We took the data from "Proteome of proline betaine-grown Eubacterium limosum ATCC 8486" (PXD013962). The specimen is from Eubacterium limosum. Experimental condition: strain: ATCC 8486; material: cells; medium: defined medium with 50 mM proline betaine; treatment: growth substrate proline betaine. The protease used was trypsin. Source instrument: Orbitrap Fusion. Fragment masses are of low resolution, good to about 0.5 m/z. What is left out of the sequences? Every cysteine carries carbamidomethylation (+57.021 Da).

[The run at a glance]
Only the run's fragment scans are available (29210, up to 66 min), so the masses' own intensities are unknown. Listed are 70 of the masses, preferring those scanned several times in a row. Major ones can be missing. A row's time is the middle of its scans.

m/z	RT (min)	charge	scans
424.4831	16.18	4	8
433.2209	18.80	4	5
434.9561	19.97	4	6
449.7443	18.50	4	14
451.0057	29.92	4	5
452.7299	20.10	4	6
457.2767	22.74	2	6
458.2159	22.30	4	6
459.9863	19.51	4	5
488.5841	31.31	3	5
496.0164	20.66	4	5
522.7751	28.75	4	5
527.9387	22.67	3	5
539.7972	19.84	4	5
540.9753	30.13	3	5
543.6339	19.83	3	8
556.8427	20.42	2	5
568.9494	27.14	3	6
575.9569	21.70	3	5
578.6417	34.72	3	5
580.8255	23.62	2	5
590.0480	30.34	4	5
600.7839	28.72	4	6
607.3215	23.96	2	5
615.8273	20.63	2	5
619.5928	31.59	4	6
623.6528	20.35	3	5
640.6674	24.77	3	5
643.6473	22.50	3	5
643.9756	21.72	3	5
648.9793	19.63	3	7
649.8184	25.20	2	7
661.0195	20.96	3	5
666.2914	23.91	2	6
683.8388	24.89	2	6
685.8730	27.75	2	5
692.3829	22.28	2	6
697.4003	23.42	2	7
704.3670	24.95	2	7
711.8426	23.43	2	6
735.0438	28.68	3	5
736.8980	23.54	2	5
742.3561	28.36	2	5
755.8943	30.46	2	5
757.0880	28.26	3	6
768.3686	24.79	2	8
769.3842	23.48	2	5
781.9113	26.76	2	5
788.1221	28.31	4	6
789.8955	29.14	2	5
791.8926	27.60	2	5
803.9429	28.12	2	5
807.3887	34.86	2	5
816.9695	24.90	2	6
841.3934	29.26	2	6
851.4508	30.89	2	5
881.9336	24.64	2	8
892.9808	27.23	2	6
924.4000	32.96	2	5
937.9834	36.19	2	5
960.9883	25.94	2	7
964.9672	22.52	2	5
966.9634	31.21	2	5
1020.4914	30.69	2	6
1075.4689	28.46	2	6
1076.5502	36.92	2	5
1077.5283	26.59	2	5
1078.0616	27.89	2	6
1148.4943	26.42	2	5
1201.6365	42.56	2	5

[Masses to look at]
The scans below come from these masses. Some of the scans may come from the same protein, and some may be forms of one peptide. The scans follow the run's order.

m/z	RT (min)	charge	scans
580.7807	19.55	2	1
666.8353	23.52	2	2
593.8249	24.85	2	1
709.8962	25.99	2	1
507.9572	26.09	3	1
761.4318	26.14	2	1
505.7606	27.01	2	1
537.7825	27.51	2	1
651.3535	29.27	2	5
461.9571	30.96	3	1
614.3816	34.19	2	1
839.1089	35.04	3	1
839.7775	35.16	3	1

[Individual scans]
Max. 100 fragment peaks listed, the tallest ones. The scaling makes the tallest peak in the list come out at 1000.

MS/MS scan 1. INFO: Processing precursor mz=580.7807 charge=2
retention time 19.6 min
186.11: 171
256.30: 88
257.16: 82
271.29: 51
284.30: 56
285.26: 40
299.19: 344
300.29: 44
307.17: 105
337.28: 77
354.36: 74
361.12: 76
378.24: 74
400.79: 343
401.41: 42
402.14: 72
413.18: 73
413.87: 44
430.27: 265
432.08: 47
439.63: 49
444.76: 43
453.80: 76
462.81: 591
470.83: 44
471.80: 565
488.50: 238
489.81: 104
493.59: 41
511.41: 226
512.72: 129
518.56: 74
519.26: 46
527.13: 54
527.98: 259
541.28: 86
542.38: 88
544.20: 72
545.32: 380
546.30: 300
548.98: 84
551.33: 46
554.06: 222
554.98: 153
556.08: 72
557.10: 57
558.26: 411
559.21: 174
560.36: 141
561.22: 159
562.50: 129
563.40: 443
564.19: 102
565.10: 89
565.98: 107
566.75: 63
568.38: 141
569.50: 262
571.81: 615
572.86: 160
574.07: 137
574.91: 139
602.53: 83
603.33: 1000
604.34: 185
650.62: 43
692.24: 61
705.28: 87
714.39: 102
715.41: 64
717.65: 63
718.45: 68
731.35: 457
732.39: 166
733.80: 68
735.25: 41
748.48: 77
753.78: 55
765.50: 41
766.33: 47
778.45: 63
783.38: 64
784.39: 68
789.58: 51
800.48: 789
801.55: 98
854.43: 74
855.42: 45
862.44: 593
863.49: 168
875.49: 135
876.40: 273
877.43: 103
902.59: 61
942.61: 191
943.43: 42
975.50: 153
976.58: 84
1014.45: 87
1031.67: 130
Peak identities:
307.17  y2
378.24  y3
603.33  y5
731.35  y6
862.44  y7
975.50  y8
488.50  y8^2+
545.32  y9^2+
186.11  b2
299.19  b3
430.27  b4
558.26  b5
783.38  b7
854.43  b8
1014.45  b9
361.12  y3-NH3
714.39  y6-NH3
413.18  b4-NH3
541.28  b5-NH3
766.33  b7-NH3
271.29  a3
571.81  parent-H2O^2+
559.21  b5 M+1
604.34  y5 M+1
732.39  y6 M+1
855.42  b8 M+1
863.49  y7 M+1
976.58  y8 M+1
Match: ANIMQPQACK
Probability: 99%
Protein: Anaerobic sulfite reductase subunit AsrB (asrB, A0AAC9W424)

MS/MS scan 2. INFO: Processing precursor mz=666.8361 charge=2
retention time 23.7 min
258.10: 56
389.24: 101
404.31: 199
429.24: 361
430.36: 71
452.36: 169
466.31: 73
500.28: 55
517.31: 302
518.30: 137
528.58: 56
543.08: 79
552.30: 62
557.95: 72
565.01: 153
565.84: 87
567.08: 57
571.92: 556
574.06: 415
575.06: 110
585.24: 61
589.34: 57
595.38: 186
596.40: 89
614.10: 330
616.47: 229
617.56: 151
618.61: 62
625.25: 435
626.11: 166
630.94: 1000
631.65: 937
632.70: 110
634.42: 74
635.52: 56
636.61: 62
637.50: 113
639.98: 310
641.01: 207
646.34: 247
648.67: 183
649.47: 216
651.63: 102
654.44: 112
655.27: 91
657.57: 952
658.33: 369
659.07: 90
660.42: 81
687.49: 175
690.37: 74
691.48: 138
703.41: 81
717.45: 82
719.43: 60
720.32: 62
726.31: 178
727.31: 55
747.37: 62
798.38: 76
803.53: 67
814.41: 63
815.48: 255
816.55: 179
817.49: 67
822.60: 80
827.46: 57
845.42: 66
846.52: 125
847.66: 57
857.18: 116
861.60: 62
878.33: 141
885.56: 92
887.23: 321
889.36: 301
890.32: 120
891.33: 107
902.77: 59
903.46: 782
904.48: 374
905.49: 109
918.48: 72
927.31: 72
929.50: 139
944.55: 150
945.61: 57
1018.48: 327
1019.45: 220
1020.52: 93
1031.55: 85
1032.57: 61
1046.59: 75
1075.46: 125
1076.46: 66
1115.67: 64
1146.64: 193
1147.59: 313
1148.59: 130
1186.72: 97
Peak identities:
404.31  y4
517.31  y5
616.47  y6
687.49  y7
815.48  y8
944.55  y9
1031.55  y10
1146.64  y11
574.06  y11^2+
389.24  b4
518.30  b5
646.34  b6
717.45  b7
929.50  b9
1115.67  b11
1186.72  b12
500.28  b5-H2O
798.38  b8-H2O
657.57  parent-H2O^2+
945.61  y9 M+1
1032.57  y10 M+1
Match: VSDSEQAVLDAAK
Probability: 99%
Protein: FAD-binding oxidoreductase (B2M23_12015, A0AAC9QUX5)

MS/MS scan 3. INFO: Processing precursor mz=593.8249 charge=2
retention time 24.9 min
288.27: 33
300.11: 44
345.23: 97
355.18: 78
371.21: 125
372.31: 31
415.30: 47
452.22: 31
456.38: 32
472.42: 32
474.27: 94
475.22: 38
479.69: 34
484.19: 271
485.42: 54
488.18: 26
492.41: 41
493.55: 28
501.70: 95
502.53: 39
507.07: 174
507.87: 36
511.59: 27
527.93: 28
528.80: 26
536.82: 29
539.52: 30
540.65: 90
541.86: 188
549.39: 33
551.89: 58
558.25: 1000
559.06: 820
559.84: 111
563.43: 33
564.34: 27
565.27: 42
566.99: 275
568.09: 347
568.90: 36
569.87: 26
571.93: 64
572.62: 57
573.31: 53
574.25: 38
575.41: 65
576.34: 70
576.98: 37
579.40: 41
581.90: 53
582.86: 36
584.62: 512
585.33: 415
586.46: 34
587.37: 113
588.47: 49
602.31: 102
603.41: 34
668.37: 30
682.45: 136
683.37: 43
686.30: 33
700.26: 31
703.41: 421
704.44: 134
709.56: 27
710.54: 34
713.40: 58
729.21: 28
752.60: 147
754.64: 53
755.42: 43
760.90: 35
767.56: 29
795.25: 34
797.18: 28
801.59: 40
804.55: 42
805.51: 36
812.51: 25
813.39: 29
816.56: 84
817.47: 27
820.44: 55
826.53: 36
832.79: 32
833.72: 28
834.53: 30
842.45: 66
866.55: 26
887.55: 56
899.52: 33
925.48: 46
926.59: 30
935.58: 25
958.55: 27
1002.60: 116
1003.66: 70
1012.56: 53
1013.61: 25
Peak identities:
288.27  y2
345.23  y3
474.27  y4
602.31  y5
703.41  y6
816.56  y7
887.55  y8
1002.60  y9
501.70  y9^2+
558.25  y10^2+
300.11  b3
371.21  b4
484.19  b5
713.40  b7
842.45  b8
899.52  b9
1012.56  b10
584.62  parent-H2O^2+
372.31  b4 M+1
475.22  y4 M+1
603.41  y5 M+1
704.44  y6 M+1
817.47  y7 M+1
1003.66  y9 M+1
1013.61  b10 M+1
Match: AIDAITQEGLR
Probability: 99%
Protein: Cobalamin-dependent protein (B2M23_18955, A0AAC9QXM3)

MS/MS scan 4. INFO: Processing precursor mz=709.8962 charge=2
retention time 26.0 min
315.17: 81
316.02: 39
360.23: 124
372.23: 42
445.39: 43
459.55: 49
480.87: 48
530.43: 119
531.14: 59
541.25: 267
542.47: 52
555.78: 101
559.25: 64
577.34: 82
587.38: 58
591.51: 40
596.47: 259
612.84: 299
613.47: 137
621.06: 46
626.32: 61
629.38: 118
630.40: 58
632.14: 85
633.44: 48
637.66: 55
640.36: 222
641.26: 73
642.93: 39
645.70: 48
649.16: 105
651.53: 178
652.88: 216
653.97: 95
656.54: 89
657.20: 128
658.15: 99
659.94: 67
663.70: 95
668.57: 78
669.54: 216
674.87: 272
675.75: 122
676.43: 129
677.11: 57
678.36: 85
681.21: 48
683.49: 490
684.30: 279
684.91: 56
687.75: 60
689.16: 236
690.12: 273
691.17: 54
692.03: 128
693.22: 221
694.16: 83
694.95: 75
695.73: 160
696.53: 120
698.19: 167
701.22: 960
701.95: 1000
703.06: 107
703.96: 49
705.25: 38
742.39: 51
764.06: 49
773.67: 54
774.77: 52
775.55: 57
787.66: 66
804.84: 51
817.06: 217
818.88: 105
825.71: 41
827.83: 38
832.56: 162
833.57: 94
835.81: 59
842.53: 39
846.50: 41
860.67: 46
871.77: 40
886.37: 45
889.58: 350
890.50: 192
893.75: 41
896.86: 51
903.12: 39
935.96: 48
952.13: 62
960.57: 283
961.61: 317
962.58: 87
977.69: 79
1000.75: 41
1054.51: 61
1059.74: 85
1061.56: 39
Peak identities:
541.25  y5
669.54  y6
832.56  y7
889.58  y8
960.57  y9
1059.74  y10
360.23  b3
587.38  b6
530.43  b5 or y10^2+
701.22  parent-H2O^2+
833.57  y7 M+1
890.50  y8 M+1
Match: DIMVAGYKPAVVR
Probability: 95%
Protein: FAD-binding oxidoreductase (B2M23_12015, A0AAC9QUX5)

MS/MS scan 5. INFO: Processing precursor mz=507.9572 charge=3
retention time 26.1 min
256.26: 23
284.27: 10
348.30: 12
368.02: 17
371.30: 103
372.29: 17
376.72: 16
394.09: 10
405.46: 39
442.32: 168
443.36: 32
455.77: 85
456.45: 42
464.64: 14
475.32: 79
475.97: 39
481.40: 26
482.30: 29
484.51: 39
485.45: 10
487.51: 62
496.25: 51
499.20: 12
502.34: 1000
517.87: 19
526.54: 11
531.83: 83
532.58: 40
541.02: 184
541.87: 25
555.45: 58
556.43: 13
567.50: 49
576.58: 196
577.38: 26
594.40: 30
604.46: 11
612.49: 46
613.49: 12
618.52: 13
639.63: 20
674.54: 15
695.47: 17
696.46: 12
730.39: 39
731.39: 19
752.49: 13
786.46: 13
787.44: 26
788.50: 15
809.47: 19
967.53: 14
Peak identities:
371.30  y3
442.32  y4
555.45  y5
612.49  y6
481.40  b4
455.77  b9^2+
967.53  b10
484.51  b10^2+
541.02  b11^2+
576.58  b12^2+
256.26  y2-H2O
475.32  b10-H2O^2+
531.83  b11-H2O^2+
567.50  b12-H2O^2+
502.34  parent-H2O^3+
372.29  y3 M+1
443.36  y4 M+1
556.43  y5 M+1
613.49  y6 M+1
Match: HMVIITGGTGLAPVR
Probability: 99%
Protein: Anaerobic sulfite reductase subunit AsrB (asrB, A0AAC9W424)

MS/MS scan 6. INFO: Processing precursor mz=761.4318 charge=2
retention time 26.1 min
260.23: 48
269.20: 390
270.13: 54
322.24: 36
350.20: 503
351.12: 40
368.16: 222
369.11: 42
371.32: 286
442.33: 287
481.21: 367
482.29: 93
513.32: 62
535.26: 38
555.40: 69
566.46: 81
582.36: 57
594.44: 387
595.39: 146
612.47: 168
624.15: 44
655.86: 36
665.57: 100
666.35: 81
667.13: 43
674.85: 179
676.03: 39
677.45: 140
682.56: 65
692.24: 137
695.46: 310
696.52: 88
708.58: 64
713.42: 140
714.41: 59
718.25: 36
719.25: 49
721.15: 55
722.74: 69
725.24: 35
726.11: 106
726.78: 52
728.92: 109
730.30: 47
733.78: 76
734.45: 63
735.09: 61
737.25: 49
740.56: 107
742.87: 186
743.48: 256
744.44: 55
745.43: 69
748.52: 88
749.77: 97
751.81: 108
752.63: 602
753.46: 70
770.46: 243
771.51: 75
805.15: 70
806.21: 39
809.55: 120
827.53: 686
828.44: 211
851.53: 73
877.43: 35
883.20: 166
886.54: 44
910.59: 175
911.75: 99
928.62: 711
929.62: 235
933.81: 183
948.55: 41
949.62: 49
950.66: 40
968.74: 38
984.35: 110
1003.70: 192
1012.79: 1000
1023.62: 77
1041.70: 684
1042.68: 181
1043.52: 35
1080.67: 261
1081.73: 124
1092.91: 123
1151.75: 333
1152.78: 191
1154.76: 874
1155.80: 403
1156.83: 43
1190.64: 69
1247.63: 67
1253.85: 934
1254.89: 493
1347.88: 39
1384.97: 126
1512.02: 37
Same neutral mass as scan 5, at another charge and at about the same time. Shared peaks include scan 5's b4, y3, y4, y5 and y6.
Peak identities:
371.32  y3
442.33  y4
555.40  y5
612.47  y6
713.42  y7
770.46  y8
827.53  y9
928.62  y10
1041.70  y11
1154.76  y12
1253.85  y13
1384.97  y14
269.20  b2
368.16  b3
481.21  b4
594.44  b5
695.46  b6
809.55  b8
910.59  b9
1080.67  b11
1151.75  b12
1347.88  b14
1023.62  y11-H2O
350.20  b3-H2O
677.45  b6-H2O
734.45  b7-H2O
949.62  b10-H2O
566.46  a5
752.63  parent-H2O^2+
351.12  b3-H2O M+1
369.11  b3 M+1
482.29  b4 M+1
714.41  y7 M+1
771.51  y8 M+1
828.44  y9 M+1
911.75  b9 M+1
929.62  y10 M+1
1042.68  y11 M+1
1081.73  b11 M+1
1152.78  b12 M+1
1155.80  y12 M+1
1254.89  y13 M+1
Match: HMVIITGGTGLAPVR
Probability: 99%
Protein: Anaerobic sulfite reductase subunit AsrB (asrB, A0AAC9W424)

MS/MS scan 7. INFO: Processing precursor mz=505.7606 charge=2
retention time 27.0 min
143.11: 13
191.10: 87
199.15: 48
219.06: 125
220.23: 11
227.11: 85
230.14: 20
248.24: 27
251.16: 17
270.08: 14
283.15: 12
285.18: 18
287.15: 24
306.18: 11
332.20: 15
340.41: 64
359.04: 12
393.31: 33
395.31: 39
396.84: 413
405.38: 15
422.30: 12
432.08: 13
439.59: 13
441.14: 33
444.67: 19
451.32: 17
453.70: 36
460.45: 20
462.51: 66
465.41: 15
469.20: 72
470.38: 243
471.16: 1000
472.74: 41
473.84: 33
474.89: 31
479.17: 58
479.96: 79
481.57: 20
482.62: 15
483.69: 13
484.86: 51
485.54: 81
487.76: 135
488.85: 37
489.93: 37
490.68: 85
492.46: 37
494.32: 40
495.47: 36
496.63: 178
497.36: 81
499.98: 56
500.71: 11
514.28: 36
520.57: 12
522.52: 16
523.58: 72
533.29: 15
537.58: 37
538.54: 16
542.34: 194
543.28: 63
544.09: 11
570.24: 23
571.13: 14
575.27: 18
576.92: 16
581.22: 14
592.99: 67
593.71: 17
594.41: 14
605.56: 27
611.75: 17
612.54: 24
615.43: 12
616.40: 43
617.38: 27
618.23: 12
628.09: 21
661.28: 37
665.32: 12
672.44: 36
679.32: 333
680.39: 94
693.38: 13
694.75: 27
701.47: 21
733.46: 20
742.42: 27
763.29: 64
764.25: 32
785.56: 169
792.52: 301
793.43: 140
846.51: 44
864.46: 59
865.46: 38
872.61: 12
Peak identities:
248.24  y2
395.31  y3
542.34  y4
679.32  y5
792.52  y6
396.84  y6^2+
219.06  b2
469.20  b4
616.40  b5
763.29  b6
864.46  b7
230.14  y2-H2O
661.28  y5-H2O
191.10  a2
496.63  parent-H2O^2+
543.28  y4 M+1
680.39  y5 M+1
764.25  b6 M+1
793.43  y6 M+1
865.46  b7 M+1
Match: SMLHFFTK
Probability: 99%
Protein: Anaerobic sulfite reductase subunit AsrB (asrB, A0AAC9W424)

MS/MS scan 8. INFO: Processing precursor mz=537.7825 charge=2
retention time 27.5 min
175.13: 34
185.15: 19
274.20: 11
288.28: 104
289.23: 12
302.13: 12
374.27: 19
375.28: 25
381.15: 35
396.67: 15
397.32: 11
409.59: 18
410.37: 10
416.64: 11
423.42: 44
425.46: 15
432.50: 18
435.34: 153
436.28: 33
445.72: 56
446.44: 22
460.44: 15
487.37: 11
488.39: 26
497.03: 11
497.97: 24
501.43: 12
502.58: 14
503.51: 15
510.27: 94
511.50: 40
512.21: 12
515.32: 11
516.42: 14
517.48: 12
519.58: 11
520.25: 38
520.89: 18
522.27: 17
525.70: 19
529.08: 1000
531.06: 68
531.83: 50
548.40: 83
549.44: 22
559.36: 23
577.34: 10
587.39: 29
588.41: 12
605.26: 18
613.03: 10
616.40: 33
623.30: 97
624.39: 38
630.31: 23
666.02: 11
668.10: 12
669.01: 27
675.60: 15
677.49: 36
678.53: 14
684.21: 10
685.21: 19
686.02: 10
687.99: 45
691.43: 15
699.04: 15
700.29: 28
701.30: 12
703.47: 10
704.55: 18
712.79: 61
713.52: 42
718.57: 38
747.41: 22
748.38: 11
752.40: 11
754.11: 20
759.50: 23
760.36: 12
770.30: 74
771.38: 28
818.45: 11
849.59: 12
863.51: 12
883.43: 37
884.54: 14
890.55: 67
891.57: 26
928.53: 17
Peak identities:
175.13  y1
288.28  y2
435.34  y3
548.40  y4
677.49  y5
381.15  b4-NH3
510.27  b5-NH3
623.30  b6-NH3
770.30  b7-NH3
883.43  b8-NH3
529.08  parent-H2O^2+
436.28  y3 M+1
549.44  y4 M+1
624.39  b6-NH3 M+1
678.53  y5 M+1
771.38  b7-NH3 M+1
884.54  b8-NH3 M+1
Match: QPGDELFLR
Probability: 95%
Protein: Anaerobic sulfite reductase subunit AsrB (asrB, A0AAC9W424)

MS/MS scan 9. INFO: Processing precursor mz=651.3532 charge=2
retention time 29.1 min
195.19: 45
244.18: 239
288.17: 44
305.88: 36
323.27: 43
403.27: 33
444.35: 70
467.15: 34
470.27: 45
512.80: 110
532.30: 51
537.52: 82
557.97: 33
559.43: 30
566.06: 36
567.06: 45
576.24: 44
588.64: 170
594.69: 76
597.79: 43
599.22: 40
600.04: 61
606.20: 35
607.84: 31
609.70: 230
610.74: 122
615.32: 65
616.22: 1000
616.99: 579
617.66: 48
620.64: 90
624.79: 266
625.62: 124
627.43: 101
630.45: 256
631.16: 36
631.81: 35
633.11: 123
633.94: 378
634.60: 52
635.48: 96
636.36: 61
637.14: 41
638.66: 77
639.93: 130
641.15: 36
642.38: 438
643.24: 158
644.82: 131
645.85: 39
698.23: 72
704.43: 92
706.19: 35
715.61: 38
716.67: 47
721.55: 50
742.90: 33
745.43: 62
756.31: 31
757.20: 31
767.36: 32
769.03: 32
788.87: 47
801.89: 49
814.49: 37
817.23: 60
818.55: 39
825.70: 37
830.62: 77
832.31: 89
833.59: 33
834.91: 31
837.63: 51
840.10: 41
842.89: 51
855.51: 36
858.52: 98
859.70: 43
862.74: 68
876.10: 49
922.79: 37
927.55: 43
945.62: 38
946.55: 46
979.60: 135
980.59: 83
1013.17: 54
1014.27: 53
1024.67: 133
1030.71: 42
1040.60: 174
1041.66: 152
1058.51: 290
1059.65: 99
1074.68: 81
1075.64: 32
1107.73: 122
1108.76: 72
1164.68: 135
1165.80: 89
Peak identities:
244.18  y2
444.35  y4
979.60  y8
1107.73  y9
1164.68  y10
195.19  b2
323.27  b3
470.27  b4
745.43  b6
858.52  b7
945.62  b8
1058.51  b9
814.49  y7-H2O
599.22  b5-H2O
927.55  b8-H2O
1040.60  b9-H2O
642.38  parent-H2O^2+
859.70  b7 M+1
980.59  y8 M+1
1059.65  b9 M+1
1108.76  y9 M+1
1165.80  y10 M+1
Match: HGQFFQLSLPK
Probability: 99%
Protein: Anaerobic sulfite reductase subunit AsrB (asrB, A0AAC9W424)

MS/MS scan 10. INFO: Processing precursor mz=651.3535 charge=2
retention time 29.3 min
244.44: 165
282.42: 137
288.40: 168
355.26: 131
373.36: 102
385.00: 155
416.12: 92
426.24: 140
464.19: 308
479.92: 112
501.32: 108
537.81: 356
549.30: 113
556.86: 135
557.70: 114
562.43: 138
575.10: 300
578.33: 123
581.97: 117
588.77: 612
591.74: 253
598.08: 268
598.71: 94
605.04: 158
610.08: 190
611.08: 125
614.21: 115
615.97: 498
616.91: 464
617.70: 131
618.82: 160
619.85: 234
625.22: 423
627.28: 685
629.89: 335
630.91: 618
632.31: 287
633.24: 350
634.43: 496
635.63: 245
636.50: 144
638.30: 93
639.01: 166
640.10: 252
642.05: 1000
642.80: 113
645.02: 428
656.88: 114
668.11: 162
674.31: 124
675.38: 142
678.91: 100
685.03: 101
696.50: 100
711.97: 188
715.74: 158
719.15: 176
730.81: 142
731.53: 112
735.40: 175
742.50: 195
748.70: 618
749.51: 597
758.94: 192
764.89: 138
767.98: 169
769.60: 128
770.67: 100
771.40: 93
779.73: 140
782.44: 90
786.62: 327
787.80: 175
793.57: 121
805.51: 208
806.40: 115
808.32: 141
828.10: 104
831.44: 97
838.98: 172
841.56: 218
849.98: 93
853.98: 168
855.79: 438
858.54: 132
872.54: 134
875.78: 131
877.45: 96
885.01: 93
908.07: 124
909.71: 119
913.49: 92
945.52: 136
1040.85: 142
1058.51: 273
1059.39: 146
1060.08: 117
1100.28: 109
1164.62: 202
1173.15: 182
The same precursor as scan 9 and at about the same time. Recurring here: scan 9's b7, b8, b9 and y10.
Peak identities:
1164.62  y10
858.54  b7
945.52  b8
1058.51  b9
642.05  parent-H2O^2+
1059.39  b9 M+1
Match: HGQFFQLSLPK
Probability: 90%
Protein: Anaerobic sulfite reductase subunit AsrB (asrB, A0AAC9W424)

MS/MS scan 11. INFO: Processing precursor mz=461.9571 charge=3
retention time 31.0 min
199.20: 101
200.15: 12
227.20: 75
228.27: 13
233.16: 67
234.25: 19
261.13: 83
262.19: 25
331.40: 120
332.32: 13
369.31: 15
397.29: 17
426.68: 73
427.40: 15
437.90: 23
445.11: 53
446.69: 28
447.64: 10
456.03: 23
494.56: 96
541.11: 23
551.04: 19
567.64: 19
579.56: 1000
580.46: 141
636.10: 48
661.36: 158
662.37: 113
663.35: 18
Peak identities:
437.90  y7^2+
494.56  y8^2+
579.56  y10^2+
636.10  y11^2+
227.20  b2
199.20  a2
456.03  parent-H2O^3+
Match: LIGIILDETLKR
Probability: 90%
Protein: FAD-binding oxidoreductase (B2M23_12015, A0AAC9QUX5)

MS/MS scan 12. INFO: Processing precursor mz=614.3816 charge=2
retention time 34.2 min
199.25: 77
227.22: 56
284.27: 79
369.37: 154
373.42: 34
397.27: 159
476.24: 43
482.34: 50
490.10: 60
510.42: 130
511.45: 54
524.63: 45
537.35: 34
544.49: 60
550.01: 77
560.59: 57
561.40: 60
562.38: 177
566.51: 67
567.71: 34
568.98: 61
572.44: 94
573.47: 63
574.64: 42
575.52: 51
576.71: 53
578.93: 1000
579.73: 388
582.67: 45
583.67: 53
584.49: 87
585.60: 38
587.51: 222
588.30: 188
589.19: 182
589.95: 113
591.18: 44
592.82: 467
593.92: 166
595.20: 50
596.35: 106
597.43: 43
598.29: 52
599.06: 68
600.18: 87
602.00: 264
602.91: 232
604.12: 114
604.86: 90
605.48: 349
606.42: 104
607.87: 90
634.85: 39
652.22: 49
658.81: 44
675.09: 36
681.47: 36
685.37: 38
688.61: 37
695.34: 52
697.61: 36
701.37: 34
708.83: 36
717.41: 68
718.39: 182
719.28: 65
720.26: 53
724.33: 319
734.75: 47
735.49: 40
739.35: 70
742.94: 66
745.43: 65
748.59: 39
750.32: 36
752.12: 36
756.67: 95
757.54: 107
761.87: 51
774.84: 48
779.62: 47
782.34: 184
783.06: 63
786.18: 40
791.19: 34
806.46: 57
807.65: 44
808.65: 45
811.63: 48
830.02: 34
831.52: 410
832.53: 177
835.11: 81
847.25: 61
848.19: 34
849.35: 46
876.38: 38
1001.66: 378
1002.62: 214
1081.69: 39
Peak identities:
718.39  y6
831.52  y7
1001.66  y9
227.22  b2
284.27  b3
397.27  b4
510.42  b5
1081.69  b10
701.37  y6-NH3
199.25  a2
369.37  a4
511.45  b5 M+1
719.28  y6 M+1
832.53  y7 M+1
1002.62  y9 M+1
Match: LIGIILDETLK
Probability: 99%
Protein: FAD-binding oxidoreductase (B2M23_12015, A0AAC9QUX5)

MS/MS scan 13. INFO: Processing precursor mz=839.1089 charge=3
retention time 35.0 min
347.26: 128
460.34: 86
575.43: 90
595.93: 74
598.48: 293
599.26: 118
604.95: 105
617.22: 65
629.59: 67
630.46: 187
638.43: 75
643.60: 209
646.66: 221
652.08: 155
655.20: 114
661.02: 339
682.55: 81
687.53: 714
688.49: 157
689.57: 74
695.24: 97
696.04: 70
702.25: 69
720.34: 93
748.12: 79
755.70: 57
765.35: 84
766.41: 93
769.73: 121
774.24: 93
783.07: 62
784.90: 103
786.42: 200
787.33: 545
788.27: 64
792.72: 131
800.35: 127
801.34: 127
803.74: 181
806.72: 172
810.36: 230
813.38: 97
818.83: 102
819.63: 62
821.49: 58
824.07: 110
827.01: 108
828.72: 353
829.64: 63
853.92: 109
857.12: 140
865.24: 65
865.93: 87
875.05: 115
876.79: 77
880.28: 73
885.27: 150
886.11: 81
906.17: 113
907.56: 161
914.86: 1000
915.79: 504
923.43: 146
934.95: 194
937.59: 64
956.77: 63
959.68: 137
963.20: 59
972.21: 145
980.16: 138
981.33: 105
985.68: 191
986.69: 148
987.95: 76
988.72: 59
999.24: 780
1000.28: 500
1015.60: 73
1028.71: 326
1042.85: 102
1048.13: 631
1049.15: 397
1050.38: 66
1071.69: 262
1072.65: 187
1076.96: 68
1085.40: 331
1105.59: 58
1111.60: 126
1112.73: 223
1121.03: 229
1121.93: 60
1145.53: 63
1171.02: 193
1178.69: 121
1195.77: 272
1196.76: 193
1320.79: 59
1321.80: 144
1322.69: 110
Peak identities:
347.26  y3
460.34  y4
630.46  y6
687.53  y7
786.42  y8
985.68  y10
1195.77  y12
598.48  y12^2+
655.20  y13^2+
1320.79  b12
661.02  b12^2+
972.21  b19^2+
1028.71  b20^2+
1085.40  b21^2+
652.08  b12-H2O^2+
906.17  b17-H2O^2+
963.20  b19-H2O^2+
914.86  b17^2+ or y9
688.49  y7 M+1
986.69  y10 M+1
1196.76  y12 M+1
Match: MGYTTGHFPQSLPLAQVGGLLATR
Probability: 99%
Protein: FAD-binding oxidoreductase (B2M23_12015, A0AAC9QUX5)

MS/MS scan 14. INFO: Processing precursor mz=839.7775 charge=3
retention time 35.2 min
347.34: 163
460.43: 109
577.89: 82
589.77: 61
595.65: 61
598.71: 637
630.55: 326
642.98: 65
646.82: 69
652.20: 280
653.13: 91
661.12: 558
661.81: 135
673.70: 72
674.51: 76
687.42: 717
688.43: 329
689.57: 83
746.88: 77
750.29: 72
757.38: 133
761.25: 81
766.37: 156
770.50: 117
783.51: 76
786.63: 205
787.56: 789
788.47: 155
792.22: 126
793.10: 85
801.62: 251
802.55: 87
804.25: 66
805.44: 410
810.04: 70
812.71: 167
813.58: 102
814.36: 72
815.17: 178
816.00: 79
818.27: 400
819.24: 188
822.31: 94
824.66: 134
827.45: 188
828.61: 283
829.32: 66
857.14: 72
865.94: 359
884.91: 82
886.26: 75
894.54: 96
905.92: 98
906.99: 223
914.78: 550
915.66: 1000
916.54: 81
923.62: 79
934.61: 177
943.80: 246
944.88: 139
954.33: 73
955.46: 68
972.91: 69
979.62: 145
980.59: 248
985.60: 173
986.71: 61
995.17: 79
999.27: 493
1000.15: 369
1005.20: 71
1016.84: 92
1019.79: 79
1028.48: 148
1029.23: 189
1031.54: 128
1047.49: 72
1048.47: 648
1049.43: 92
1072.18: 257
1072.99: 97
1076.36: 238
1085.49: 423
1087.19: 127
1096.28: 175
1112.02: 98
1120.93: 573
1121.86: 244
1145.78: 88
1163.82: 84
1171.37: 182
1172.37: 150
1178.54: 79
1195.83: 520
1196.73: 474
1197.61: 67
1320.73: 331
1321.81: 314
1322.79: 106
Peak identities:
347.34  y3
460.43  y4
630.55  y6
687.42  y7
786.63  y8
914.78  y9
985.60  y10
1195.83  y12
598.71  y12^2+
884.91  y17^2+
1320.73  b12
661.12  b12^2+
766.37  b14^2+
801.62  b15^2+
943.80  b18^2+
1085.49  b21^2+
1120.93  b22^2+
1171.37  b23^2+
934.61  b18-H2O^2+
1019.79  b20-H2O^2+
1076.36  b21-H2O^2+
688.43  y7 M+1
986.71  y10 M+1
1196.73  y12 M+1
1321.81  b12 M+1
Match: MGYTTGHFPQSLPLAQVGGLLATR via the M+2 peak
Probability: 60%
Other possibilities: MGYTTGHFPQ[Deamidated]SLPLAQVGGLLATR via the M+1 peak - 35%
Deamidation and a 13C precursor both add about 1 Da.
Protein: FAD-binding oxidoreductase (B2M23_12015, A0AAC9QUX5)

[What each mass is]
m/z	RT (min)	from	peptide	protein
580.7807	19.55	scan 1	ANIMQPQACK	asrB
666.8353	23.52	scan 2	VSDSEQAVLDAAK	FAD-binding oxidoreductase (A0AAC9QUX5)
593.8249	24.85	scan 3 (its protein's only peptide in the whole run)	AIDAITQEGLR	Cobalamin-dependent protein (A0AAC9QXM3) (rests on one peptide)
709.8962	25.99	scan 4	DIMVAGYKPAVVR	FAD-binding oxidoreductase (A0AAC9QUX5)
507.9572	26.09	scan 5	HMVIITGGTGLAPVR	asrB
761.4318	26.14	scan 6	HMVIITGGTGLAPVR	asrB
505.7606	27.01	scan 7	SMLHFFTK	asrB
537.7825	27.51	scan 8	QPGDELFLR	asrB
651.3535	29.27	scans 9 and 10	HGQFFQLSLPK	asrB
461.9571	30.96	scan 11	LIGIILDETLKR	FAD-binding oxidoreductase (A0AAC9QUX5)
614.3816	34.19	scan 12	LIGIILDETLK	FAD-binding oxidoreductase (A0AAC9QUX5)
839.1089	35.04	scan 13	MGYTTGHFPQSLPLAQVGGLLATR	FAD-binding oxidoreductase (A0AAC9QUX5)
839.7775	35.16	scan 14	MGYTTGHFPQSLPLAQVGGLLATR via the M+2 peak (uncertain)	FAD-binding oxidoreductase (A0AAC9QUX5)

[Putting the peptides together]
- Scans 1, 5, 6, 7, 8, 9 and 10: 5 peptides of Anaerobic sulfite reductase subunit AsrB (asrB, A0AAC9W424). These scans cover residues 2-11, 35-45, 79-87 and 103-125 of its 263 residues.
- Scans 2, 4, 11, 12, 13 and 14: 5 peptides of FAD-binding oxidoreductase (B2M23_12015, A0AAC9QUX5). These scans cover residues 19-31, 135-158, 249-261 and 413-424 of its 476 residues.